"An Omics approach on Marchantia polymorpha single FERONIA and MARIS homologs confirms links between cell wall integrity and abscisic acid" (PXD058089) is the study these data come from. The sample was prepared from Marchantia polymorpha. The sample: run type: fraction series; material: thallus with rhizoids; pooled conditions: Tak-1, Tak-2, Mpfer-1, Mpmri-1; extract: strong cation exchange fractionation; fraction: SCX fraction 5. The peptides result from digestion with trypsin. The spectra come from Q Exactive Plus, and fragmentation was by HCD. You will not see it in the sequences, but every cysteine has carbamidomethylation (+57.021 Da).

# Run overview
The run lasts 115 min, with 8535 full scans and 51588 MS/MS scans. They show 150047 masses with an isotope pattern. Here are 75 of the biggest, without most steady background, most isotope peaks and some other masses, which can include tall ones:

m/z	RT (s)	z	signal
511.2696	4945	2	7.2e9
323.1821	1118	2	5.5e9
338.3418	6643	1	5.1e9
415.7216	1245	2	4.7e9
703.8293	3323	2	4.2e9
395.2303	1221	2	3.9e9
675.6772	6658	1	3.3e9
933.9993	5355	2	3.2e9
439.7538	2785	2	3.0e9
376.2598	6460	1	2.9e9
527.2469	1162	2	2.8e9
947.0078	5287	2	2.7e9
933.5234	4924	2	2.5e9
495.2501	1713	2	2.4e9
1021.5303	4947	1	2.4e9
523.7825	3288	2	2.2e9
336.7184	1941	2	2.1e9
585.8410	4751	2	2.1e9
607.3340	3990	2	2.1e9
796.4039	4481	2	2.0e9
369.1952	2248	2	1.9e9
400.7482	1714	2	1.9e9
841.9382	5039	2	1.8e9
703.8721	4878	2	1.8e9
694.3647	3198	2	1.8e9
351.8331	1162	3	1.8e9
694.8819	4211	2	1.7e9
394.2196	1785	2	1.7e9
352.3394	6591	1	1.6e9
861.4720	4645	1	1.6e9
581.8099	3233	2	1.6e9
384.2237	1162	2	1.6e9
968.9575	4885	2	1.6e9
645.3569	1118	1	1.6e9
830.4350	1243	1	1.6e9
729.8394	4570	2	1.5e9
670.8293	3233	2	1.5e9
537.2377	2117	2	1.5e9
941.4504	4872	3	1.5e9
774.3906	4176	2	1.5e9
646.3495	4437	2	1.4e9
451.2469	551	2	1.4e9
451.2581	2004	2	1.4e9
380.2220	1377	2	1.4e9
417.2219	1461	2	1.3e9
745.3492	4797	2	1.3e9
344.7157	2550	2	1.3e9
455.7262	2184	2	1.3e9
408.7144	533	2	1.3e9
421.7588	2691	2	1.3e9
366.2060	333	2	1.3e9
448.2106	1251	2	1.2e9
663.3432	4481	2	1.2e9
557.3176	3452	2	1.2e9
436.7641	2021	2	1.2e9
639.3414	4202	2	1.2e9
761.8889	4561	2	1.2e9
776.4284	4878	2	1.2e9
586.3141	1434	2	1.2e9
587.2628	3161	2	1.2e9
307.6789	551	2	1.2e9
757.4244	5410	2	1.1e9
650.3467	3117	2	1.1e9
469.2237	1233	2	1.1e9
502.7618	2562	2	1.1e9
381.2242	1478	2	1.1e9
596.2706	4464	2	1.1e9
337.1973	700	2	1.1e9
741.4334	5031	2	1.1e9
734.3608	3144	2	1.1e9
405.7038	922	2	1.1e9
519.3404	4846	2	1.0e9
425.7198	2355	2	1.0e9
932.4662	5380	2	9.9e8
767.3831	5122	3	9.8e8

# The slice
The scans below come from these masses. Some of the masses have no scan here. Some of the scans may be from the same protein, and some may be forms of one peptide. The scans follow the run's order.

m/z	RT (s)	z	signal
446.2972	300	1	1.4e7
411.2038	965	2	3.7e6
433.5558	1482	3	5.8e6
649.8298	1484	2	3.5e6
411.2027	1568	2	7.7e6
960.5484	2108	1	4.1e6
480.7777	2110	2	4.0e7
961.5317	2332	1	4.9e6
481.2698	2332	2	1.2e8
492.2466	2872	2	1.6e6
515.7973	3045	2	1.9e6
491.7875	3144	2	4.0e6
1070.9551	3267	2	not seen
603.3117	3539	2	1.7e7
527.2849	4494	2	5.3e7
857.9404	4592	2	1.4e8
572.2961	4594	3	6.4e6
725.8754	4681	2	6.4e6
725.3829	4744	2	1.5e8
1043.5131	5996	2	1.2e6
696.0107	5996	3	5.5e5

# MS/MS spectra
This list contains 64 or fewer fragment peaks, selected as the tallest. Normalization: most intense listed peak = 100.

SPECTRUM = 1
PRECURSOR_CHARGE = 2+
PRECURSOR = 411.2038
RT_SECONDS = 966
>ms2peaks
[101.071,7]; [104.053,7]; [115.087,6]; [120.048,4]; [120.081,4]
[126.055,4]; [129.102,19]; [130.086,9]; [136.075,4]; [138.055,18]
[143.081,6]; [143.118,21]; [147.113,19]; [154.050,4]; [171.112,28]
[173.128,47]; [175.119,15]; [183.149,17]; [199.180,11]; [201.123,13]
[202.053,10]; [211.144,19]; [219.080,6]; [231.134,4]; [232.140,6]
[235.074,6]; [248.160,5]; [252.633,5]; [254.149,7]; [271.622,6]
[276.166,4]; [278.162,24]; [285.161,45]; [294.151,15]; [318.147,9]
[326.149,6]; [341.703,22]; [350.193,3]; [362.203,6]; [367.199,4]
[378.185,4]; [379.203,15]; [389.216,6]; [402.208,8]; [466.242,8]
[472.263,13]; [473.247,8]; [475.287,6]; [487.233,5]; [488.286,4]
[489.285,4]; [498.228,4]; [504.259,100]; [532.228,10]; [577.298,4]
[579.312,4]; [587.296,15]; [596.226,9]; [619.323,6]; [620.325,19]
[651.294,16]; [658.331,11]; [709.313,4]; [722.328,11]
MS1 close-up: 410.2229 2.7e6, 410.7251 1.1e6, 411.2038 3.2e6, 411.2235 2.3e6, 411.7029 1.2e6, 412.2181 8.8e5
Assignments:
175.119	y_1 +R
276.166	y_2 +T
504.259	y_4 +PM
252.633	y_4 2+
651.294	y_5 +M[+15.9949]
326.149	y_5 2+
722.328	y_6 +A
171.112	b_2 +VA
318.147	b_3 +M[+15.9949]
487.233	y_4-NH3
587.296	y_5-CH4SO
294.151	y_5-CH4SO 2+
658.331	y_6-CH4SO
254.149	b_3-CH4SO
143.118	a_2
379.203	prec-CH4SO 2+
104.053	M immonium
Possible identities:
* VAM[+15.9949]PMTR (99%)
Protein: ATP-dependent Clp protease proteolytic subunit (AXG93_855s1080, A0A176VWM5)

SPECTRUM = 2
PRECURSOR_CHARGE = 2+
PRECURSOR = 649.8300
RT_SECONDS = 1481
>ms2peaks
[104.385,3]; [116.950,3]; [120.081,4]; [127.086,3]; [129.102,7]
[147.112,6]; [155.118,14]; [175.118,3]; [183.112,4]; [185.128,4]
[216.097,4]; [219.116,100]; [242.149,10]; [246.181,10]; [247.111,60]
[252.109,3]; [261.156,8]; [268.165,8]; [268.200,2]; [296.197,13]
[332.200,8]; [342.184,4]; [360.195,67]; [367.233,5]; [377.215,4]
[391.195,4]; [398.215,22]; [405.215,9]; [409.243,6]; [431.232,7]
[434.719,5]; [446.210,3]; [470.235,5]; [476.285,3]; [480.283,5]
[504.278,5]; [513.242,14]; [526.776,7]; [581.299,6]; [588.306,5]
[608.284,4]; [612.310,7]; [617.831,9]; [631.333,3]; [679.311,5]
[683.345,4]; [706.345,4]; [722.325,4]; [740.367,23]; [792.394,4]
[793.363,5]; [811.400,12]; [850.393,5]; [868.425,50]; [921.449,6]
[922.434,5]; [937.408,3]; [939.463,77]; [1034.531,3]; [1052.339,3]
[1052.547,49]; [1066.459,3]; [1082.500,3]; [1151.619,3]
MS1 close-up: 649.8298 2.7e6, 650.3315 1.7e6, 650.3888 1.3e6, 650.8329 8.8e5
Assignments:
147.112	y_1 +K
261.156	y_2 +N
398.215	y_3 +H
513.242	y_4 +D
612.310	y_5 +V
683.345	y_6 +A
740.367	y_7 +G
811.400	y_8 +A
868.425	y_9 +G
434.719	y_9 2+
939.463	y_10 +A
470.235	y_10 2+
1052.547	y_11 +I
526.776	y_11 2+
1151.619	y_12 +V
247.111	b_2 +M[+15.9949]V
360.195	b_3 +I
431.232	b_4 +A
129.102	y_1-H2O
921.449	y_10-H2O
922.434	y_10-NH3
1034.531	y_11-H2O
183.112	b_2-CH4SO
296.197	b_3-CH4SO
367.233	b_4-CH4SO
219.116	a_2
332.200	a_3
617.831	prec-CH4SO 2+
185.128	internal IA
242.149	internal IAG
252.109	internal HN
Possible identities:
* M[+15.9949]VIAGAGAVDHNK (99%)
Protein: mitochondrial processing peptidase (AXG93_3873s1270, A0A176VI01)

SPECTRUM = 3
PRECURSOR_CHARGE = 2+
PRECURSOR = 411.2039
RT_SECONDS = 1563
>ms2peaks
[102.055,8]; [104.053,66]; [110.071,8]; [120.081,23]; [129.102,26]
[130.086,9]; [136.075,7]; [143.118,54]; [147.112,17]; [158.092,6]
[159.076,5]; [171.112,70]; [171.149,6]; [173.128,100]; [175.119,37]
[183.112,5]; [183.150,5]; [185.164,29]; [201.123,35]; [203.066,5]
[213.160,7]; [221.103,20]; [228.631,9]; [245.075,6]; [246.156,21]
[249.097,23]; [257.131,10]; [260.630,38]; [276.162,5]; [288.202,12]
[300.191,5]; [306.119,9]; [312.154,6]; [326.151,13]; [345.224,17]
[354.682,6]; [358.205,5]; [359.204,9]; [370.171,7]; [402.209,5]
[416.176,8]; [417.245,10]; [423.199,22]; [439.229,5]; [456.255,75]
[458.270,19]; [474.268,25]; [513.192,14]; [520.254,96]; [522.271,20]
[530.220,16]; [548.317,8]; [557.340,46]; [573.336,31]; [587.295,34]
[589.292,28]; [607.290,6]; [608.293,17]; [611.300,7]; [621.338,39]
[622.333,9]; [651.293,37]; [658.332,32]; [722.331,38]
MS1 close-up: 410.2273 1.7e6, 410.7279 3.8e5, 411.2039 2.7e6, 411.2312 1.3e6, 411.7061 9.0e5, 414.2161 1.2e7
Same precursor as scan 1, but 10 min later. A modification may sit on another residue here, which would move the fragments between the two sites. The peaks in common include that scan's b_2, y_1, y_5, y_5 2+ and y_6.
Assignments:
175.119	y_1 +R
423.199	y_3 +M[+15.9949]T
520.254	y_4 +P
260.630	y_4 2+
651.293	y_5 +M
326.151	y_5 2+
722.331	y_6 +A
171.112	b_2 +VA
158.092	y_1-NH3
359.204	y_3-CH4SO
456.255	y_4-CH4SO
228.631	y_4-CH4SO 2+
587.295	y_5-CH4SO
658.332	y_6-CH4SO
143.118	a_2
104.053	M immonium
Possible identities:
* VAMPM[+15.9949]TR (99%)
Protein: ATP-dependent Clp protease proteolytic subunit (AXG93_855s1080, A0A176VWM5)

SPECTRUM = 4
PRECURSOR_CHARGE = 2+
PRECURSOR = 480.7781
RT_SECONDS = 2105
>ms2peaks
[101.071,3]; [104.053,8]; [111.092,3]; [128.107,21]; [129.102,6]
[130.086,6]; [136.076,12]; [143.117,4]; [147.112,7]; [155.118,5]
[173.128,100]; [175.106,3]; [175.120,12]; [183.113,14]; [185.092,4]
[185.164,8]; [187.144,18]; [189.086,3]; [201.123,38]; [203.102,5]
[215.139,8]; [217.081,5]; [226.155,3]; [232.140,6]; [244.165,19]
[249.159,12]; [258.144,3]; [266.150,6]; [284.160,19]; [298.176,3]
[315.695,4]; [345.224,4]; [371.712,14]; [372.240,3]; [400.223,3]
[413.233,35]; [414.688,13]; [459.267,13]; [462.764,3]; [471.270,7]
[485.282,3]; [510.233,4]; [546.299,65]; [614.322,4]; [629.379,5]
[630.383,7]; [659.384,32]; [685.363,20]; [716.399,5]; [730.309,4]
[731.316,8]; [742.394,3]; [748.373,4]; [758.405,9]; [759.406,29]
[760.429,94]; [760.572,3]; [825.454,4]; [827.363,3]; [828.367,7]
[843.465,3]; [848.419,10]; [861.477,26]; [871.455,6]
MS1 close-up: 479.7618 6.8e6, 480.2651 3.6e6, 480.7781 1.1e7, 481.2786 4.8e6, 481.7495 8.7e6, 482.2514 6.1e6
Assignments:
175.120	y_1 +R
345.224	y_3 +GL
459.267	y_4 +N
546.299	y_5 +S
659.384	y_6 +L
760.429	y_7 +T
861.477	y_8 +T
201.123	b_2 +VT
371.712	y_7-H2O 2+
843.465	y_8-H2O
183.113	b_2-H2O
284.160	b_3-H2O
173.128	a_2
175.106	internal TT-CO
185.092	internal TT-H2O
187.144	internal TL-CO
203.102	internal TT
215.139	internal TL
Possible identities:
* VTTLSNGLR (99%)
Protein: mitochondrial processing peptidase (AXG93_3873s1270, A0A176VI01)

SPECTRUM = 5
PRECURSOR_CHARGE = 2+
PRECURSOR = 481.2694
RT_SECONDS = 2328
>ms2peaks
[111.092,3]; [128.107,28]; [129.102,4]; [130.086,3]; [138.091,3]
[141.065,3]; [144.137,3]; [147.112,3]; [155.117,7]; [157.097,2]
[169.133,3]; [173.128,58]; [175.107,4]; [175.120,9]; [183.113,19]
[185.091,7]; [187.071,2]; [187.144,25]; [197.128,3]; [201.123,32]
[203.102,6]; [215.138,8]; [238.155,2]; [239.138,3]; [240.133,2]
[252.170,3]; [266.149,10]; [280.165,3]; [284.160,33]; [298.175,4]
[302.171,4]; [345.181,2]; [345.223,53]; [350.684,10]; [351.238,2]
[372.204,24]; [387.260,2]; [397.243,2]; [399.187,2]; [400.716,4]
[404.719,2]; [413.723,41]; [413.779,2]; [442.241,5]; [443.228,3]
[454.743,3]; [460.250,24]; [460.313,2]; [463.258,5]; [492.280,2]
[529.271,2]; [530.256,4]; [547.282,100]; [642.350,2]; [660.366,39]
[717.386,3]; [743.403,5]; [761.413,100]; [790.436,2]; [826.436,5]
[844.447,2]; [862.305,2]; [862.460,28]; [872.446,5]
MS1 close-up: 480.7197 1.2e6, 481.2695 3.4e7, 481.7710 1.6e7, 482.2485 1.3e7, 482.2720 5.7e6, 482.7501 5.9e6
Compared with scan 4, this peptide measures about 0.98 Da heavier. Shared peaks include scan 4's b_2, y_1 and y_3. Moved by the same mass: that scan's y_4 to 460.250, y_5 to 547.282, y_6 to 660.366, y_7 to 761.413, y_8 to 862.460.
Assignments:
175.120	y_1 +R
345.223	y_3 +GL
460.250	y_4 +N[+0.9840]
547.282	y_5 +S
660.366	y_6 +L
761.413	y_7 +T
862.460	y_8 +T
201.123	b_2 +VT
302.171	b_3 +T
442.241	y_4-H2O
443.228	y_4-NH3
529.271	y_5-H2O
530.256	y_5-NH3
642.350	y_6-H2O
743.403	y_7-H2O
372.204	y_7-H2O 2+
844.447	y_8-H2O
183.113	b_2-H2O
284.160	b_3-H2O
397.243	b_4-H2O
173.128	a_2
175.107	internal TT-CO
185.091	internal TT-H2O
187.144	internal TL-CO
197.128	internal TL-H2O
203.102	internal TT
215.138	internal TL
Possible identities:
* VTTLSN[+0.9840]GLR (99%)
Protein: mitochondrial processing peptidase (AXG93_3873s1270, A0A176VI01)

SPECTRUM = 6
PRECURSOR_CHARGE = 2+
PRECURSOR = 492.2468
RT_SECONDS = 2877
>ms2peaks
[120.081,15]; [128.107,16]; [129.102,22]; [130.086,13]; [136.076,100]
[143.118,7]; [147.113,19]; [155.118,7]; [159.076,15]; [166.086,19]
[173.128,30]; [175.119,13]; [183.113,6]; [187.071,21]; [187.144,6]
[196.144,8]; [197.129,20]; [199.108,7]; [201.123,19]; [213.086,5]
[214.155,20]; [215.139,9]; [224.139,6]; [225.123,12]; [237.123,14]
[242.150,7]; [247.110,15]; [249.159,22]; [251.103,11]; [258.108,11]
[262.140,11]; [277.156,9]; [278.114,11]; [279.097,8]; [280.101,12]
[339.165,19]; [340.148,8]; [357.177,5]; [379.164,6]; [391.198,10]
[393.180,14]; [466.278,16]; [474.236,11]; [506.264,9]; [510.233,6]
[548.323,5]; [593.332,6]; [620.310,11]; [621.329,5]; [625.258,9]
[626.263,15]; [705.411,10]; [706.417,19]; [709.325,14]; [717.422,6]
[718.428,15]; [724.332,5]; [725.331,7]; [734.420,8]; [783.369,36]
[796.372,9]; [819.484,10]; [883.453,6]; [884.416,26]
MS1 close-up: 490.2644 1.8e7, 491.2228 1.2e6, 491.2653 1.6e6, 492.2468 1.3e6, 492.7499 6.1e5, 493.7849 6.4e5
Assignments:
147.113	y_1 +K
262.140	y_2 +D
393.180	y_3 +M
506.264	y_4 +L
620.310	y_5 +N
783.369	y_6 +Y
884.416	y_7 +T
201.123	b_2 +VT
129.102	y_1-H2O
130.086	y_1-NH3
183.113	b_2-H2O
173.128	a_2
379.164	internal TYN
391.198	internal YNL
136.076	Y immonium
Possible identities:
* VTYNLMDK (99%)
Protein: Protein root UVB sensitive 1, chloroplastic (AXG93_2587s1460, A0A176WS49)

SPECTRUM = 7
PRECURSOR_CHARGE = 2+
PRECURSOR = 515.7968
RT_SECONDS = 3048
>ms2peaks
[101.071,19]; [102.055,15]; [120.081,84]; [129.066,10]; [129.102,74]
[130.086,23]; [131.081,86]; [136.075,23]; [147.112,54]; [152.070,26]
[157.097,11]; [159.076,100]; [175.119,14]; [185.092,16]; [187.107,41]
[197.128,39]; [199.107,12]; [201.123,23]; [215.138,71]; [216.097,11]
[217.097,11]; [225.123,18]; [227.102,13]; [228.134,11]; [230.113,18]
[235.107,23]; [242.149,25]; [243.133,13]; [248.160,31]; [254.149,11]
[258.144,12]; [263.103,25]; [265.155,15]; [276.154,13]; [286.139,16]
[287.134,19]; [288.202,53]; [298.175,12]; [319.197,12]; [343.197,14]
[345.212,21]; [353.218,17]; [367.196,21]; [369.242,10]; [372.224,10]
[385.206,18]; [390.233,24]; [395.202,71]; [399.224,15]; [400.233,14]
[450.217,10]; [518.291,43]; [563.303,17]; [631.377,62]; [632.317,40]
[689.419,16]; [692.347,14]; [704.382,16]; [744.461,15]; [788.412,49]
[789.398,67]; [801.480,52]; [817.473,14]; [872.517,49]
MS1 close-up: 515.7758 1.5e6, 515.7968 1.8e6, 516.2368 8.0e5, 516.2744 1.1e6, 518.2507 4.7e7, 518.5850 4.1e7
Assignments:
147.112	y_1 +K
248.160	y_2 +T
319.197	y_3 +A
390.233	y_4 +A
518.291	y_5 +Q
631.377	y_6 +I
744.461	y_7 +L
801.480	y_8 +G
872.517	y_9 +A
159.076	b_2 +SA
230.113	b_3 +A
287.134	b_4 +G
129.102	y_1-H2O
130.086	y_1-NH3
372.224	y_4-H2O
131.081	a_2
242.149	internal AGL
101.071	Q immonium
Possible identities:
* SAAGLIQAATK (99%)
Protein: Protein root UVB sensitive 1, chloroplastic (AXG93_2587s1460, A0A176WS49)

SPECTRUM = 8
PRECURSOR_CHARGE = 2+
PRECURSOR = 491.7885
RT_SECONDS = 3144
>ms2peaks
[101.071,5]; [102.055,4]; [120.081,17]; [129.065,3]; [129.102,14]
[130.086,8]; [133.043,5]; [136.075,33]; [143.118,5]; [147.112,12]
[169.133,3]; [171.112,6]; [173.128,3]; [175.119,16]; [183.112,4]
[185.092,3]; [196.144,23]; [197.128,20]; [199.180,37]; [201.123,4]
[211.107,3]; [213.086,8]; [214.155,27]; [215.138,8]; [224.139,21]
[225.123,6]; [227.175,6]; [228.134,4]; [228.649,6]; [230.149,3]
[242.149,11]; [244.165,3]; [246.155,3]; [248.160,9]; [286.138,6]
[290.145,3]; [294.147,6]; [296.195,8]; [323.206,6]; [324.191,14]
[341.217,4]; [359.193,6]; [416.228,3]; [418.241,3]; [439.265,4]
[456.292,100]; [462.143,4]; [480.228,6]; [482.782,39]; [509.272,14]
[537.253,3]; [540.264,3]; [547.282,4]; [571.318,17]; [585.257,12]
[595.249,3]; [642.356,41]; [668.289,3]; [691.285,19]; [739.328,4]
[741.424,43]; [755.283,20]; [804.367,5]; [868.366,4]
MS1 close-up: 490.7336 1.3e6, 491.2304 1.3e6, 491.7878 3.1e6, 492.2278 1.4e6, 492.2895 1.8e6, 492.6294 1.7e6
Assignments:
175.119	y_1 +R
246.155	y_2 +A
456.292	y_4 +PI
228.649	y_4 2+
571.318	y_5 +D
642.356	y_6 +A
741.424	y_7 +V
242.149	b_2 +QL
341.217	b_3 +V
439.265	y_4-NH3
224.139	b_2-H2O
225.123	b_2-NH3
323.206	b_3-H2O
324.191	b_3-NH3
509.272	b_5-H2O
101.071	a_1
214.155	a_2
482.782	prec-H2O 2+
143.118	internal VA-CO
171.112	internal VA
185.092	internal DP-CO
213.086	internal DP
286.138	internal VAD
Possible identities:
* QLVADPIAR (99%)
Protein: RNA helicase (Mp_4g08260, A0AAF6B7P4)

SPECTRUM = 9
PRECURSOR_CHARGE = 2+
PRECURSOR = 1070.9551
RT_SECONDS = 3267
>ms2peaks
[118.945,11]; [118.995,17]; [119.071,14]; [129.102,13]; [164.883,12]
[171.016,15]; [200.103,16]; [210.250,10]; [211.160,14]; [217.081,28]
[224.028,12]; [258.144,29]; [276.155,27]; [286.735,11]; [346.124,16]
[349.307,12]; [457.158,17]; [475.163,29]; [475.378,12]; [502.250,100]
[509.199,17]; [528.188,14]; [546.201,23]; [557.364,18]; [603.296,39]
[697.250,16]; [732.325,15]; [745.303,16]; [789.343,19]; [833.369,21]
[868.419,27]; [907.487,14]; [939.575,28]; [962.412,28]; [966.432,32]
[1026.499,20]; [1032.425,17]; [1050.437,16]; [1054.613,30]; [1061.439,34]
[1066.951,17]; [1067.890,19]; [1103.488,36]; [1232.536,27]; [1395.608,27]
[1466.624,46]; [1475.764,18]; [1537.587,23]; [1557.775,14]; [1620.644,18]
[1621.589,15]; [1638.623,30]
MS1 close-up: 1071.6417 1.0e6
Assignments:
276.155	y_2 +EK
502.250	y_4 +PE
603.296	y_5 +T
966.432	y_8 +SFE
1103.488	y_9 +H
1232.536	y_10 +E
1395.608	y_11 +Y
1466.624	y_12 +A
833.369	y_14 2+ +AQ
962.412	y_16 2+ +EE
217.081	b_2 +SE
346.124	b_3 +E
475.163	b_4 +E
546.201	b_5 +A
745.303	b_7 +QA
1537.587	b_13
129.102	y_1-H2O
258.144	y_2-H2O
789.343	y_13-NH3 2+
457.158	b_4-H2O
528.188	b_5-H2O
1620.644	b_14-H2O
1061.439	prec-H2O 2+
200.103	internal AQ
Possible identities:
* SEEEAQAYEHSFETPEEK as its M+1 isotope (99%)
Protein: Protein root UVB sensitive 1, chloroplastic (AXG93_2587s1460, A0A176WS49)

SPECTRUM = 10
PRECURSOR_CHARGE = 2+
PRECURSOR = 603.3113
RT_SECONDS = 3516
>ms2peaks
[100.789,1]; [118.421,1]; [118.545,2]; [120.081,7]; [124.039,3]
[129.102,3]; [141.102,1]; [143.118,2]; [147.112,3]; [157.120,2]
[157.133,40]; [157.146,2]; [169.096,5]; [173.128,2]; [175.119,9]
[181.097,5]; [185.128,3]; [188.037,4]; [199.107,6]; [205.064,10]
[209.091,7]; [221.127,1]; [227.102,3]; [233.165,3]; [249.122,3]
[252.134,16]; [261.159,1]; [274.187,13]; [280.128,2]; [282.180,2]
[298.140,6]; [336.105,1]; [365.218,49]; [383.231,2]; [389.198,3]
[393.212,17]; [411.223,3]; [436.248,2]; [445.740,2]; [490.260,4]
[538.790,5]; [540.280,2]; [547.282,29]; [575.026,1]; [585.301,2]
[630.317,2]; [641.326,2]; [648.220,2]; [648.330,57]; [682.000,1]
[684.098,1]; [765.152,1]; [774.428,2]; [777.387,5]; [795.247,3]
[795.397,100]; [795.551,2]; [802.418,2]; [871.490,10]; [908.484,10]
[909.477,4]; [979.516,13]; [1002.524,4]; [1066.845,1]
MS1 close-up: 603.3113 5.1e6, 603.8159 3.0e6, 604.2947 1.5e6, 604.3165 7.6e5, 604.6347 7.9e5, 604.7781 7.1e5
Assignments:
175.119	y_1 +R
274.187	y_2 +V
490.260	y_4 +SE
547.282	y_5 +G
648.330	y_6 +T
795.397	y_7 +F
908.484	y_8 +I
979.516	y_9 +A
538.790	y_10 2+ +P
227.102	b_2 +EP
298.140	b_3 +A
411.223	b_4 +I
630.317	y_6-H2O
777.387	y_7-H2O
389.198	y_7-H2O 2+
445.740	y_8-H2O 2+
209.091	b_2-H2O
280.128	b_3-H2O
393.212	b_4-H2O
540.280	b_5-H2O
641.326	b_6-H2O
199.107	a_2
141.102	internal PA-CO
157.133	internal AI-CO
169.096	internal PA
185.128	internal AI
221.127	internal FT-CO
233.165	internal IF-CO
249.122	internal FT
261.159	internal IF
282.180	internal PAI
120.081	F immonium
Possible identities:
* EPAIFTGSEVR (99%)
Protein: mitochondrial processing peptidase (AXG93_3873s1270, A0A176VI01)

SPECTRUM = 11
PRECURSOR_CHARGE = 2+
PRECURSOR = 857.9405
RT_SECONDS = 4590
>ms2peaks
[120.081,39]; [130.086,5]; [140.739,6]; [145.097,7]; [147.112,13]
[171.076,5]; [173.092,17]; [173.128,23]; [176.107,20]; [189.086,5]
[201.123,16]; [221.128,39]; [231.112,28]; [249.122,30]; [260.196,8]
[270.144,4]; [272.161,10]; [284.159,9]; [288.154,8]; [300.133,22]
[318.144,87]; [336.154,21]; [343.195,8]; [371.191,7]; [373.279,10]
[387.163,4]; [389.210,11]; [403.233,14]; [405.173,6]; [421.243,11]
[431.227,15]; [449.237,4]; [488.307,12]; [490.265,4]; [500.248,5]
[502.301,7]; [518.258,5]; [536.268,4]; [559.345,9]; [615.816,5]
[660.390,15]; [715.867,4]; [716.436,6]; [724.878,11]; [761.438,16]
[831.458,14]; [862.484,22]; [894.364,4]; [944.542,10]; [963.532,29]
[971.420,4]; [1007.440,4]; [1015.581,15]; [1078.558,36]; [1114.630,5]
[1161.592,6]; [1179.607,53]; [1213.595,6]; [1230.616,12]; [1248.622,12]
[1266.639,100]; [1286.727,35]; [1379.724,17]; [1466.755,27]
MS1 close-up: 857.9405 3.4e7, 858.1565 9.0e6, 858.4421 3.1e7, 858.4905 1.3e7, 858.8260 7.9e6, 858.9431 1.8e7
Assignments:
147.112	y_1 +K
260.196	y_2 +I
373.279	y_3 +L
488.307	y_4 +D
559.345	y_5 +A
660.390	y_6 +T
761.438	y_7 +T
862.484	y_8 +T
963.532	y_9 +T
1078.558	y_10 +D
1179.607	y_11 +T
1266.639	y_12 +S
1379.724	y_13 +L
1466.755	y_14 +S
249.122	b_2 +FT
336.154	b_3 +S
449.237	b_4 +L
536.268	b_5 +S
130.086	y_1-NH3
1161.592	y_11-H2O
1248.622	y_12-H2O
724.878	y_14-H2O 2+
231.112	b_2-H2O
318.144	b_3-H2O
431.227	b_4-H2O
518.258	b_5-H2O
221.128	a_2
421.243	a_4
145.097	internal TA-CO
171.076	internal TS-H2O
173.092	internal TA
173.128	internal SL-CO
189.086	internal TS
201.123	internal SL
270.144	internal SLS-H2O
288.154	internal SLS
120.081	F immonium
Possible identities:
* FTSLSTDTTTTADLIK (99%)
Protein: mitochondrial processing peptidase (AXG93_3873s1270, A0A176VI01)

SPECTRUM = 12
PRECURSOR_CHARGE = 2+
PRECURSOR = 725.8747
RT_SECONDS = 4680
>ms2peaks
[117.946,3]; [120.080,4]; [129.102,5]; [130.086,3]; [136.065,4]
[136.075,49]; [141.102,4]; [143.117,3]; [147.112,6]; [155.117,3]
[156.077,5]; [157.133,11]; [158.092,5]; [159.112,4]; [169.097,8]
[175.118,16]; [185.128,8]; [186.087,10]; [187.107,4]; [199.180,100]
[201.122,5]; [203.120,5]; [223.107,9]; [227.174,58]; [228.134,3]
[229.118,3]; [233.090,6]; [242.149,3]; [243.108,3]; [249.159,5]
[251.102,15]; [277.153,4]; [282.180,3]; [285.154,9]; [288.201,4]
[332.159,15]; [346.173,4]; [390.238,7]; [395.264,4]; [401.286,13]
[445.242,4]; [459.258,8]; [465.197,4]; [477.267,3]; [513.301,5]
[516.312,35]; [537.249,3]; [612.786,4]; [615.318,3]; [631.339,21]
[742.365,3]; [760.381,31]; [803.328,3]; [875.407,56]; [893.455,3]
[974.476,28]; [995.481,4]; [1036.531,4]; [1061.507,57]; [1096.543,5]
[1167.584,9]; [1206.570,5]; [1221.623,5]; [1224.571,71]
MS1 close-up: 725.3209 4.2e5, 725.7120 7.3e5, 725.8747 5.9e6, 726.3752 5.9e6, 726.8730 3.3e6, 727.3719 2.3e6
Assignments:
175.118	y_1 +R
288.201	y_2 +I
401.286	y_3 +L
516.312	y_4 +D
631.339	y_5 +N[+0.9840]
760.381	y_6 +E
875.407	y_7 +D
974.476	y_8 +V
1061.507	y_9 +S
1224.571	y_10 +Y
612.786	y_10 2+
227.174	b_2 +LI
390.238	b_3 +Y
477.267	b_4 +S
158.092	y_1-NH3
742.365	y_6-H2O
1206.570	y_10-H2O
459.258	b_4-H2O
199.180	a_2
159.112	internal SV-CO
169.097	internal SV-H2O
187.107	internal SV
201.122	internal DL-CO
223.107	internal YS-CO
229.118	internal DL
233.090	internal YS-H2O
249.159	internal IY-CO
251.102	internal YS
277.153	internal IY
465.197	internal YSVD
136.075	Y immonium
Possible identities:
* LIYSVDEN[+0.9840]DLIR (99%)
Protein: mitochondrial processing peptidase (AXG93_3873s1270, A0A176VI01)

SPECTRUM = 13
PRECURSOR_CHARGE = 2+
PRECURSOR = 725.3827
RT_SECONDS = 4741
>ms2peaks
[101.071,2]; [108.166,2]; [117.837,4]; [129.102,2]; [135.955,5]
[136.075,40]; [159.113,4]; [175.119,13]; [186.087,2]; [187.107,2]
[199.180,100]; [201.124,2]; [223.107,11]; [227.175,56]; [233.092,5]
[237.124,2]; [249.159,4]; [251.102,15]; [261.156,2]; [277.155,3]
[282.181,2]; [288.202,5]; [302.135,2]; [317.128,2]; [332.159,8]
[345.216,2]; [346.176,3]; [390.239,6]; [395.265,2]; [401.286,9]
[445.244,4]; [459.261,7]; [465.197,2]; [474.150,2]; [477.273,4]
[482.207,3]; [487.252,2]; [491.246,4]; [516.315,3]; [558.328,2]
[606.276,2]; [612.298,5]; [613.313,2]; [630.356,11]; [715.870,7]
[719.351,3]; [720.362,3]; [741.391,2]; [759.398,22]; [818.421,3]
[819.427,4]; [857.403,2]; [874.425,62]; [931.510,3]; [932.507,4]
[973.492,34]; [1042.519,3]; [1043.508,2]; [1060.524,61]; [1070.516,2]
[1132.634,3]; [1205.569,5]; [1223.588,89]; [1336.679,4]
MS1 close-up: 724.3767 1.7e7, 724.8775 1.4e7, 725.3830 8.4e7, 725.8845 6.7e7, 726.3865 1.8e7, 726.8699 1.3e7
Compared with scan 12, the neutral mass is about 0.98 Da lighter. Recurring here: that scan's b_2, b_3, b_4, y_1, y_2, y_3 and y_4. Moved by the same mass: scan 12's y_5 to 630.356, y_6 to 759.398, y_7 to 874.425, y_8 to 973.492, y_9 to 1060.524.
Assignments:
175.119	y_1 +R
288.202	y_2 +I
401.286	y_3 +L
516.315	y_4 +D
630.356	y_5 +N
759.398	y_6 +E
874.425	y_7 +D
973.492	y_8 +V
487.252	y_8 2+
1060.524	y_9 +S
1223.588	y_10 +Y
612.298	y_10 2+
1336.679	y_11 +I
227.175	b_2 +LI
390.239	b_3 +Y
477.273	b_4 +S
741.391	y_6-H2O
857.403	y_7-NH3
1042.519	y_9-H2O
1043.508	y_9-NH3
1205.569	y_10-H2O
459.261	b_4-H2O
558.328	b_5-H2O
199.180	a_2
159.113	internal SV-CO
187.107	internal SV
223.107	internal YS-CO
233.092	internal YS-H2O
249.159	internal IY-CO
251.102	internal YS
277.155	internal IY
302.135	internal SVD
465.197	internal YSVD
136.075	Y immonium
Possible identities:
* LIYSVDENDLIR (99%)
Protein: mitochondrial processing peptidase (AXG93_3873s1270, A0A176VI01)

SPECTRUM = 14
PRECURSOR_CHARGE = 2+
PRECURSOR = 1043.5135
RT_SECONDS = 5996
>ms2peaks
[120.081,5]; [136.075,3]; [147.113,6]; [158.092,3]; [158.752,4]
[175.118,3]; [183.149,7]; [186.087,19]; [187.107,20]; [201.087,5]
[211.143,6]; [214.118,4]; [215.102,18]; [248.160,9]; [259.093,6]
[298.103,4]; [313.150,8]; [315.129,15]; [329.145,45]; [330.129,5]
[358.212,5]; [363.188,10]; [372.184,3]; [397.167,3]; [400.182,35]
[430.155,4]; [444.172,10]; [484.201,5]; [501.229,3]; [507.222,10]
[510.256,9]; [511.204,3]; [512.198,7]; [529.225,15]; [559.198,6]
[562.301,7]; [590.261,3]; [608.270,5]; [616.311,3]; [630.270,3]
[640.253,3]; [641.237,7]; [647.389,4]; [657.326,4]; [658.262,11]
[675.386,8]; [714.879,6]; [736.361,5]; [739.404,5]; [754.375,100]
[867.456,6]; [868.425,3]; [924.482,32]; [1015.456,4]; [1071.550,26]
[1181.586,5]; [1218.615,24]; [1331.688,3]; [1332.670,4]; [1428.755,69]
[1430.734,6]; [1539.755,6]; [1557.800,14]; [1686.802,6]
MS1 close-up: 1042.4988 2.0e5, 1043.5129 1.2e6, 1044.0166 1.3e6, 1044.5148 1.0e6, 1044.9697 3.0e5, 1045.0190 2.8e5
Assignments:
147.113	y_1 +K
248.160	y_2 +T
363.188	y_3 +D
510.256	y_4 +F
657.326	y_5 +F
754.375	y_6 +P
867.456	y_7 +L
924.482	y_8 +G
1071.550	y_9 +F
1218.615	y_10 +F
1428.755	y_12 +PI
714.879	y_12 2+
1557.800	y_13 +E
215.102	b_2 +DV
329.145	b_3 +N
400.182	b_4 +A
529.225	b_5 +E
658.262	b_6 +E
736.361	y_6-H2O
512.198	b_5-NH3
640.253	b_6-H2O
641.237	b_6-NH3
187.107	a_2
372.184	a_4
501.229	a_5
630.270	a_6
158.092	internal NA-CO
183.149	internal PI-CO
186.087	internal NA
201.087	internal AE
211.143	internal PI
214.118	internal VN
259.093	internal EE
315.129	internal NAE
330.129	internal AEE
358.212	internal PIF
444.172	internal NAEE
507.222	internal PFFD
562.301	internal PIFFG
608.270	internal PFFDT
675.386	internal PIFFGL
120.081	F immonium
Possible identities:
* DVNAEEPIFFGLPFFDTK (99%)
Protein: Protein root UVB sensitive 1, chloroplastic (AXG93_2587s1460, A0A176WS49)

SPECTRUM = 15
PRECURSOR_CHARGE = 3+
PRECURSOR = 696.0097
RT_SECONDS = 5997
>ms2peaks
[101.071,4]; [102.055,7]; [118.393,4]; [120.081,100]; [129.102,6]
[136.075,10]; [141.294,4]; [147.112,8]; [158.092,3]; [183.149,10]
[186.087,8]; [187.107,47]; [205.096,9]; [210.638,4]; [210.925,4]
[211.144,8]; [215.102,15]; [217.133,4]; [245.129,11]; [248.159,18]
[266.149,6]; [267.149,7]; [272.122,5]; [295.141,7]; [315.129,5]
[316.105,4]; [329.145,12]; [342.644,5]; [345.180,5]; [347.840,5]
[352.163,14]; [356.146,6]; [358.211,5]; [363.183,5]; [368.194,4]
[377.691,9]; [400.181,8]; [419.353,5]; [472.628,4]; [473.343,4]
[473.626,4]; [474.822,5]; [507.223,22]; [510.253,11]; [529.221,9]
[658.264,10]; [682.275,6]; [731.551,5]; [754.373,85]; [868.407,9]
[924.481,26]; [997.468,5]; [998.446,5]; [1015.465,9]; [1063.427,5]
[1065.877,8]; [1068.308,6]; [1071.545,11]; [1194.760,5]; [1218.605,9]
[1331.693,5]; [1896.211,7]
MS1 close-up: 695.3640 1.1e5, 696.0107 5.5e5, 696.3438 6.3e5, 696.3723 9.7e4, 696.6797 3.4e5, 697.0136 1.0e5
The same neutral mass as scan 14, in a different charge state and at about the same time. Recurring here: that scan's y_1, y_2, y_3, y_4, y_6, y_8, y_9 and y_10.
Assignments:
147.112	y_1 +K
248.159	y_2 +T
363.183	y_3 +D
510.253	y_4 +F
754.373	y_6 +PF
377.691	y_6 2+
924.481	y_8 +GL
1071.545	y_9 +F
1218.605	y_10 +F
1331.693	y_11 +I
215.102	b_2 +DV
329.145	b_3 +N
400.181	b_4 +A
529.221	b_5 +E
658.264	b_6 +E
868.407	b_8 +PI
1015.465	b_9 +F
129.102	y_1-H2O
345.180	y_3-H2O
997.468	b_9-H2O
998.446	b_9-NH3
187.107	a_2
158.092	internal NA-CO
183.149	internal PI-CO
186.087	internal NA
205.096	internal FG
211.144	internal PI
217.133	internal PF-CO
245.129	internal PF
267.149	internal FF-CO
295.141	internal FF
315.129	internal NAE
352.163	internal FFG
356.146	internal EEP
358.211	internal PIF
507.223	internal PFFD
102.055	E immonium
120.081	F immonium
Possible identities:
* DVNAEEPIFFGLPFFDTK (99%)
Protein: Protein root UVB sensitive 1, chloroplastic (AXG93_2587s1460, A0A176WS49)

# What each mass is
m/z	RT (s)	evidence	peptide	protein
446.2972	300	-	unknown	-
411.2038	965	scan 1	VAM[+15.9949]PMTR	ATP-dependent Clp protease proteolytic subunit (A0A176VWM5)
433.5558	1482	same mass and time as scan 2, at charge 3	M[+15.9949]VIAGAGAVDHNK	mitochondrial processing peptidase (A0A176VI01)
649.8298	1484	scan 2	M[+15.9949]VIAGAGAVDHNK	mitochondrial processing peptidase (A0A176VI01)
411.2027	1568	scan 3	VAMPM[+15.9949]TR	ATP-dependent Clp protease proteolytic subunit (A0A176VWM5)
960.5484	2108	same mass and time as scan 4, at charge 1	VTTLSNGLR	mitochondrial processing peptidase (A0A176VI01)
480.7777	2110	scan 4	VTTLSNGLR	mitochondrial processing peptidase (A0A176VI01)
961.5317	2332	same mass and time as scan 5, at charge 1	VTTLSN[+0.9840]GLR	mitochondrial processing peptidase (A0A176VI01)
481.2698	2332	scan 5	VTTLSN[+0.9840]GLR	mitochondrial processing peptidase (A0A176VI01)
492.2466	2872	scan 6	VTYNLMDK	Protein root UVB sensitive 1, chloroplastic (A0A176WS49)
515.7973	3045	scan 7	SAAGLIQAATK	Protein root UVB sensitive 1, chloroplastic (A0A176WS49)
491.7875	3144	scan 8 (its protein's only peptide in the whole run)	QLVADPIAR	RNA helicase (A0AAF6B7P4) (rests on one peptide)
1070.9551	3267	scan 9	SEEEAQAYEHSFETPEEK as its M+1 isotope	Protein root UVB sensitive 1, chloroplastic (A0A176WS49)
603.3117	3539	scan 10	EPAIFTGSEVR	mitochondrial processing peptidase (A0A176VI01)
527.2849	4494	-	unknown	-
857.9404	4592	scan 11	FTSLSTDTTTTADLIK	mitochondrial processing peptidase (A0A176VI01)
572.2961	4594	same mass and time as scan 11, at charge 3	FTSLSTDTTTTADLIK	mitochondrial processing peptidase (A0A176VI01)
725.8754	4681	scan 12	LIYSVDEN[+0.9840]DLIR	mitochondrial processing peptidase (A0A176VI01)
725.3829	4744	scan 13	LIYSVDENDLIR	mitochondrial processing peptidase (A0A176VI01)
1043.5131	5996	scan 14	DVNAEEPIFFGLPFFDTK	Protein root UVB sensitive 1, chloroplastic (A0A176WS49)
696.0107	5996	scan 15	DVNAEEPIFFGLPFFDTK	Protein root UVB sensitive 1, chloroplastic (A0A176WS49)

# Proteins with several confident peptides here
- Scans 2, 4, 5, 10, 11, 12 and 13: 5 peptides of mitochondrial processing peptidase (AXG93_3873s1270, A0A176VI01). These scans cover residues 60-68, 240-252, 261-276, 278-288 and 391-402 of its 492 residues.
- Scans 6, 7, 9, 14 and 15: 4 peptides of Protein root UVB sensitive 1, chloroplastic (AXG93_2587s1460, A0A176WS49). These scans cover residues 353-370, 533-543, 642-659 and 770-777 of its 821 residues.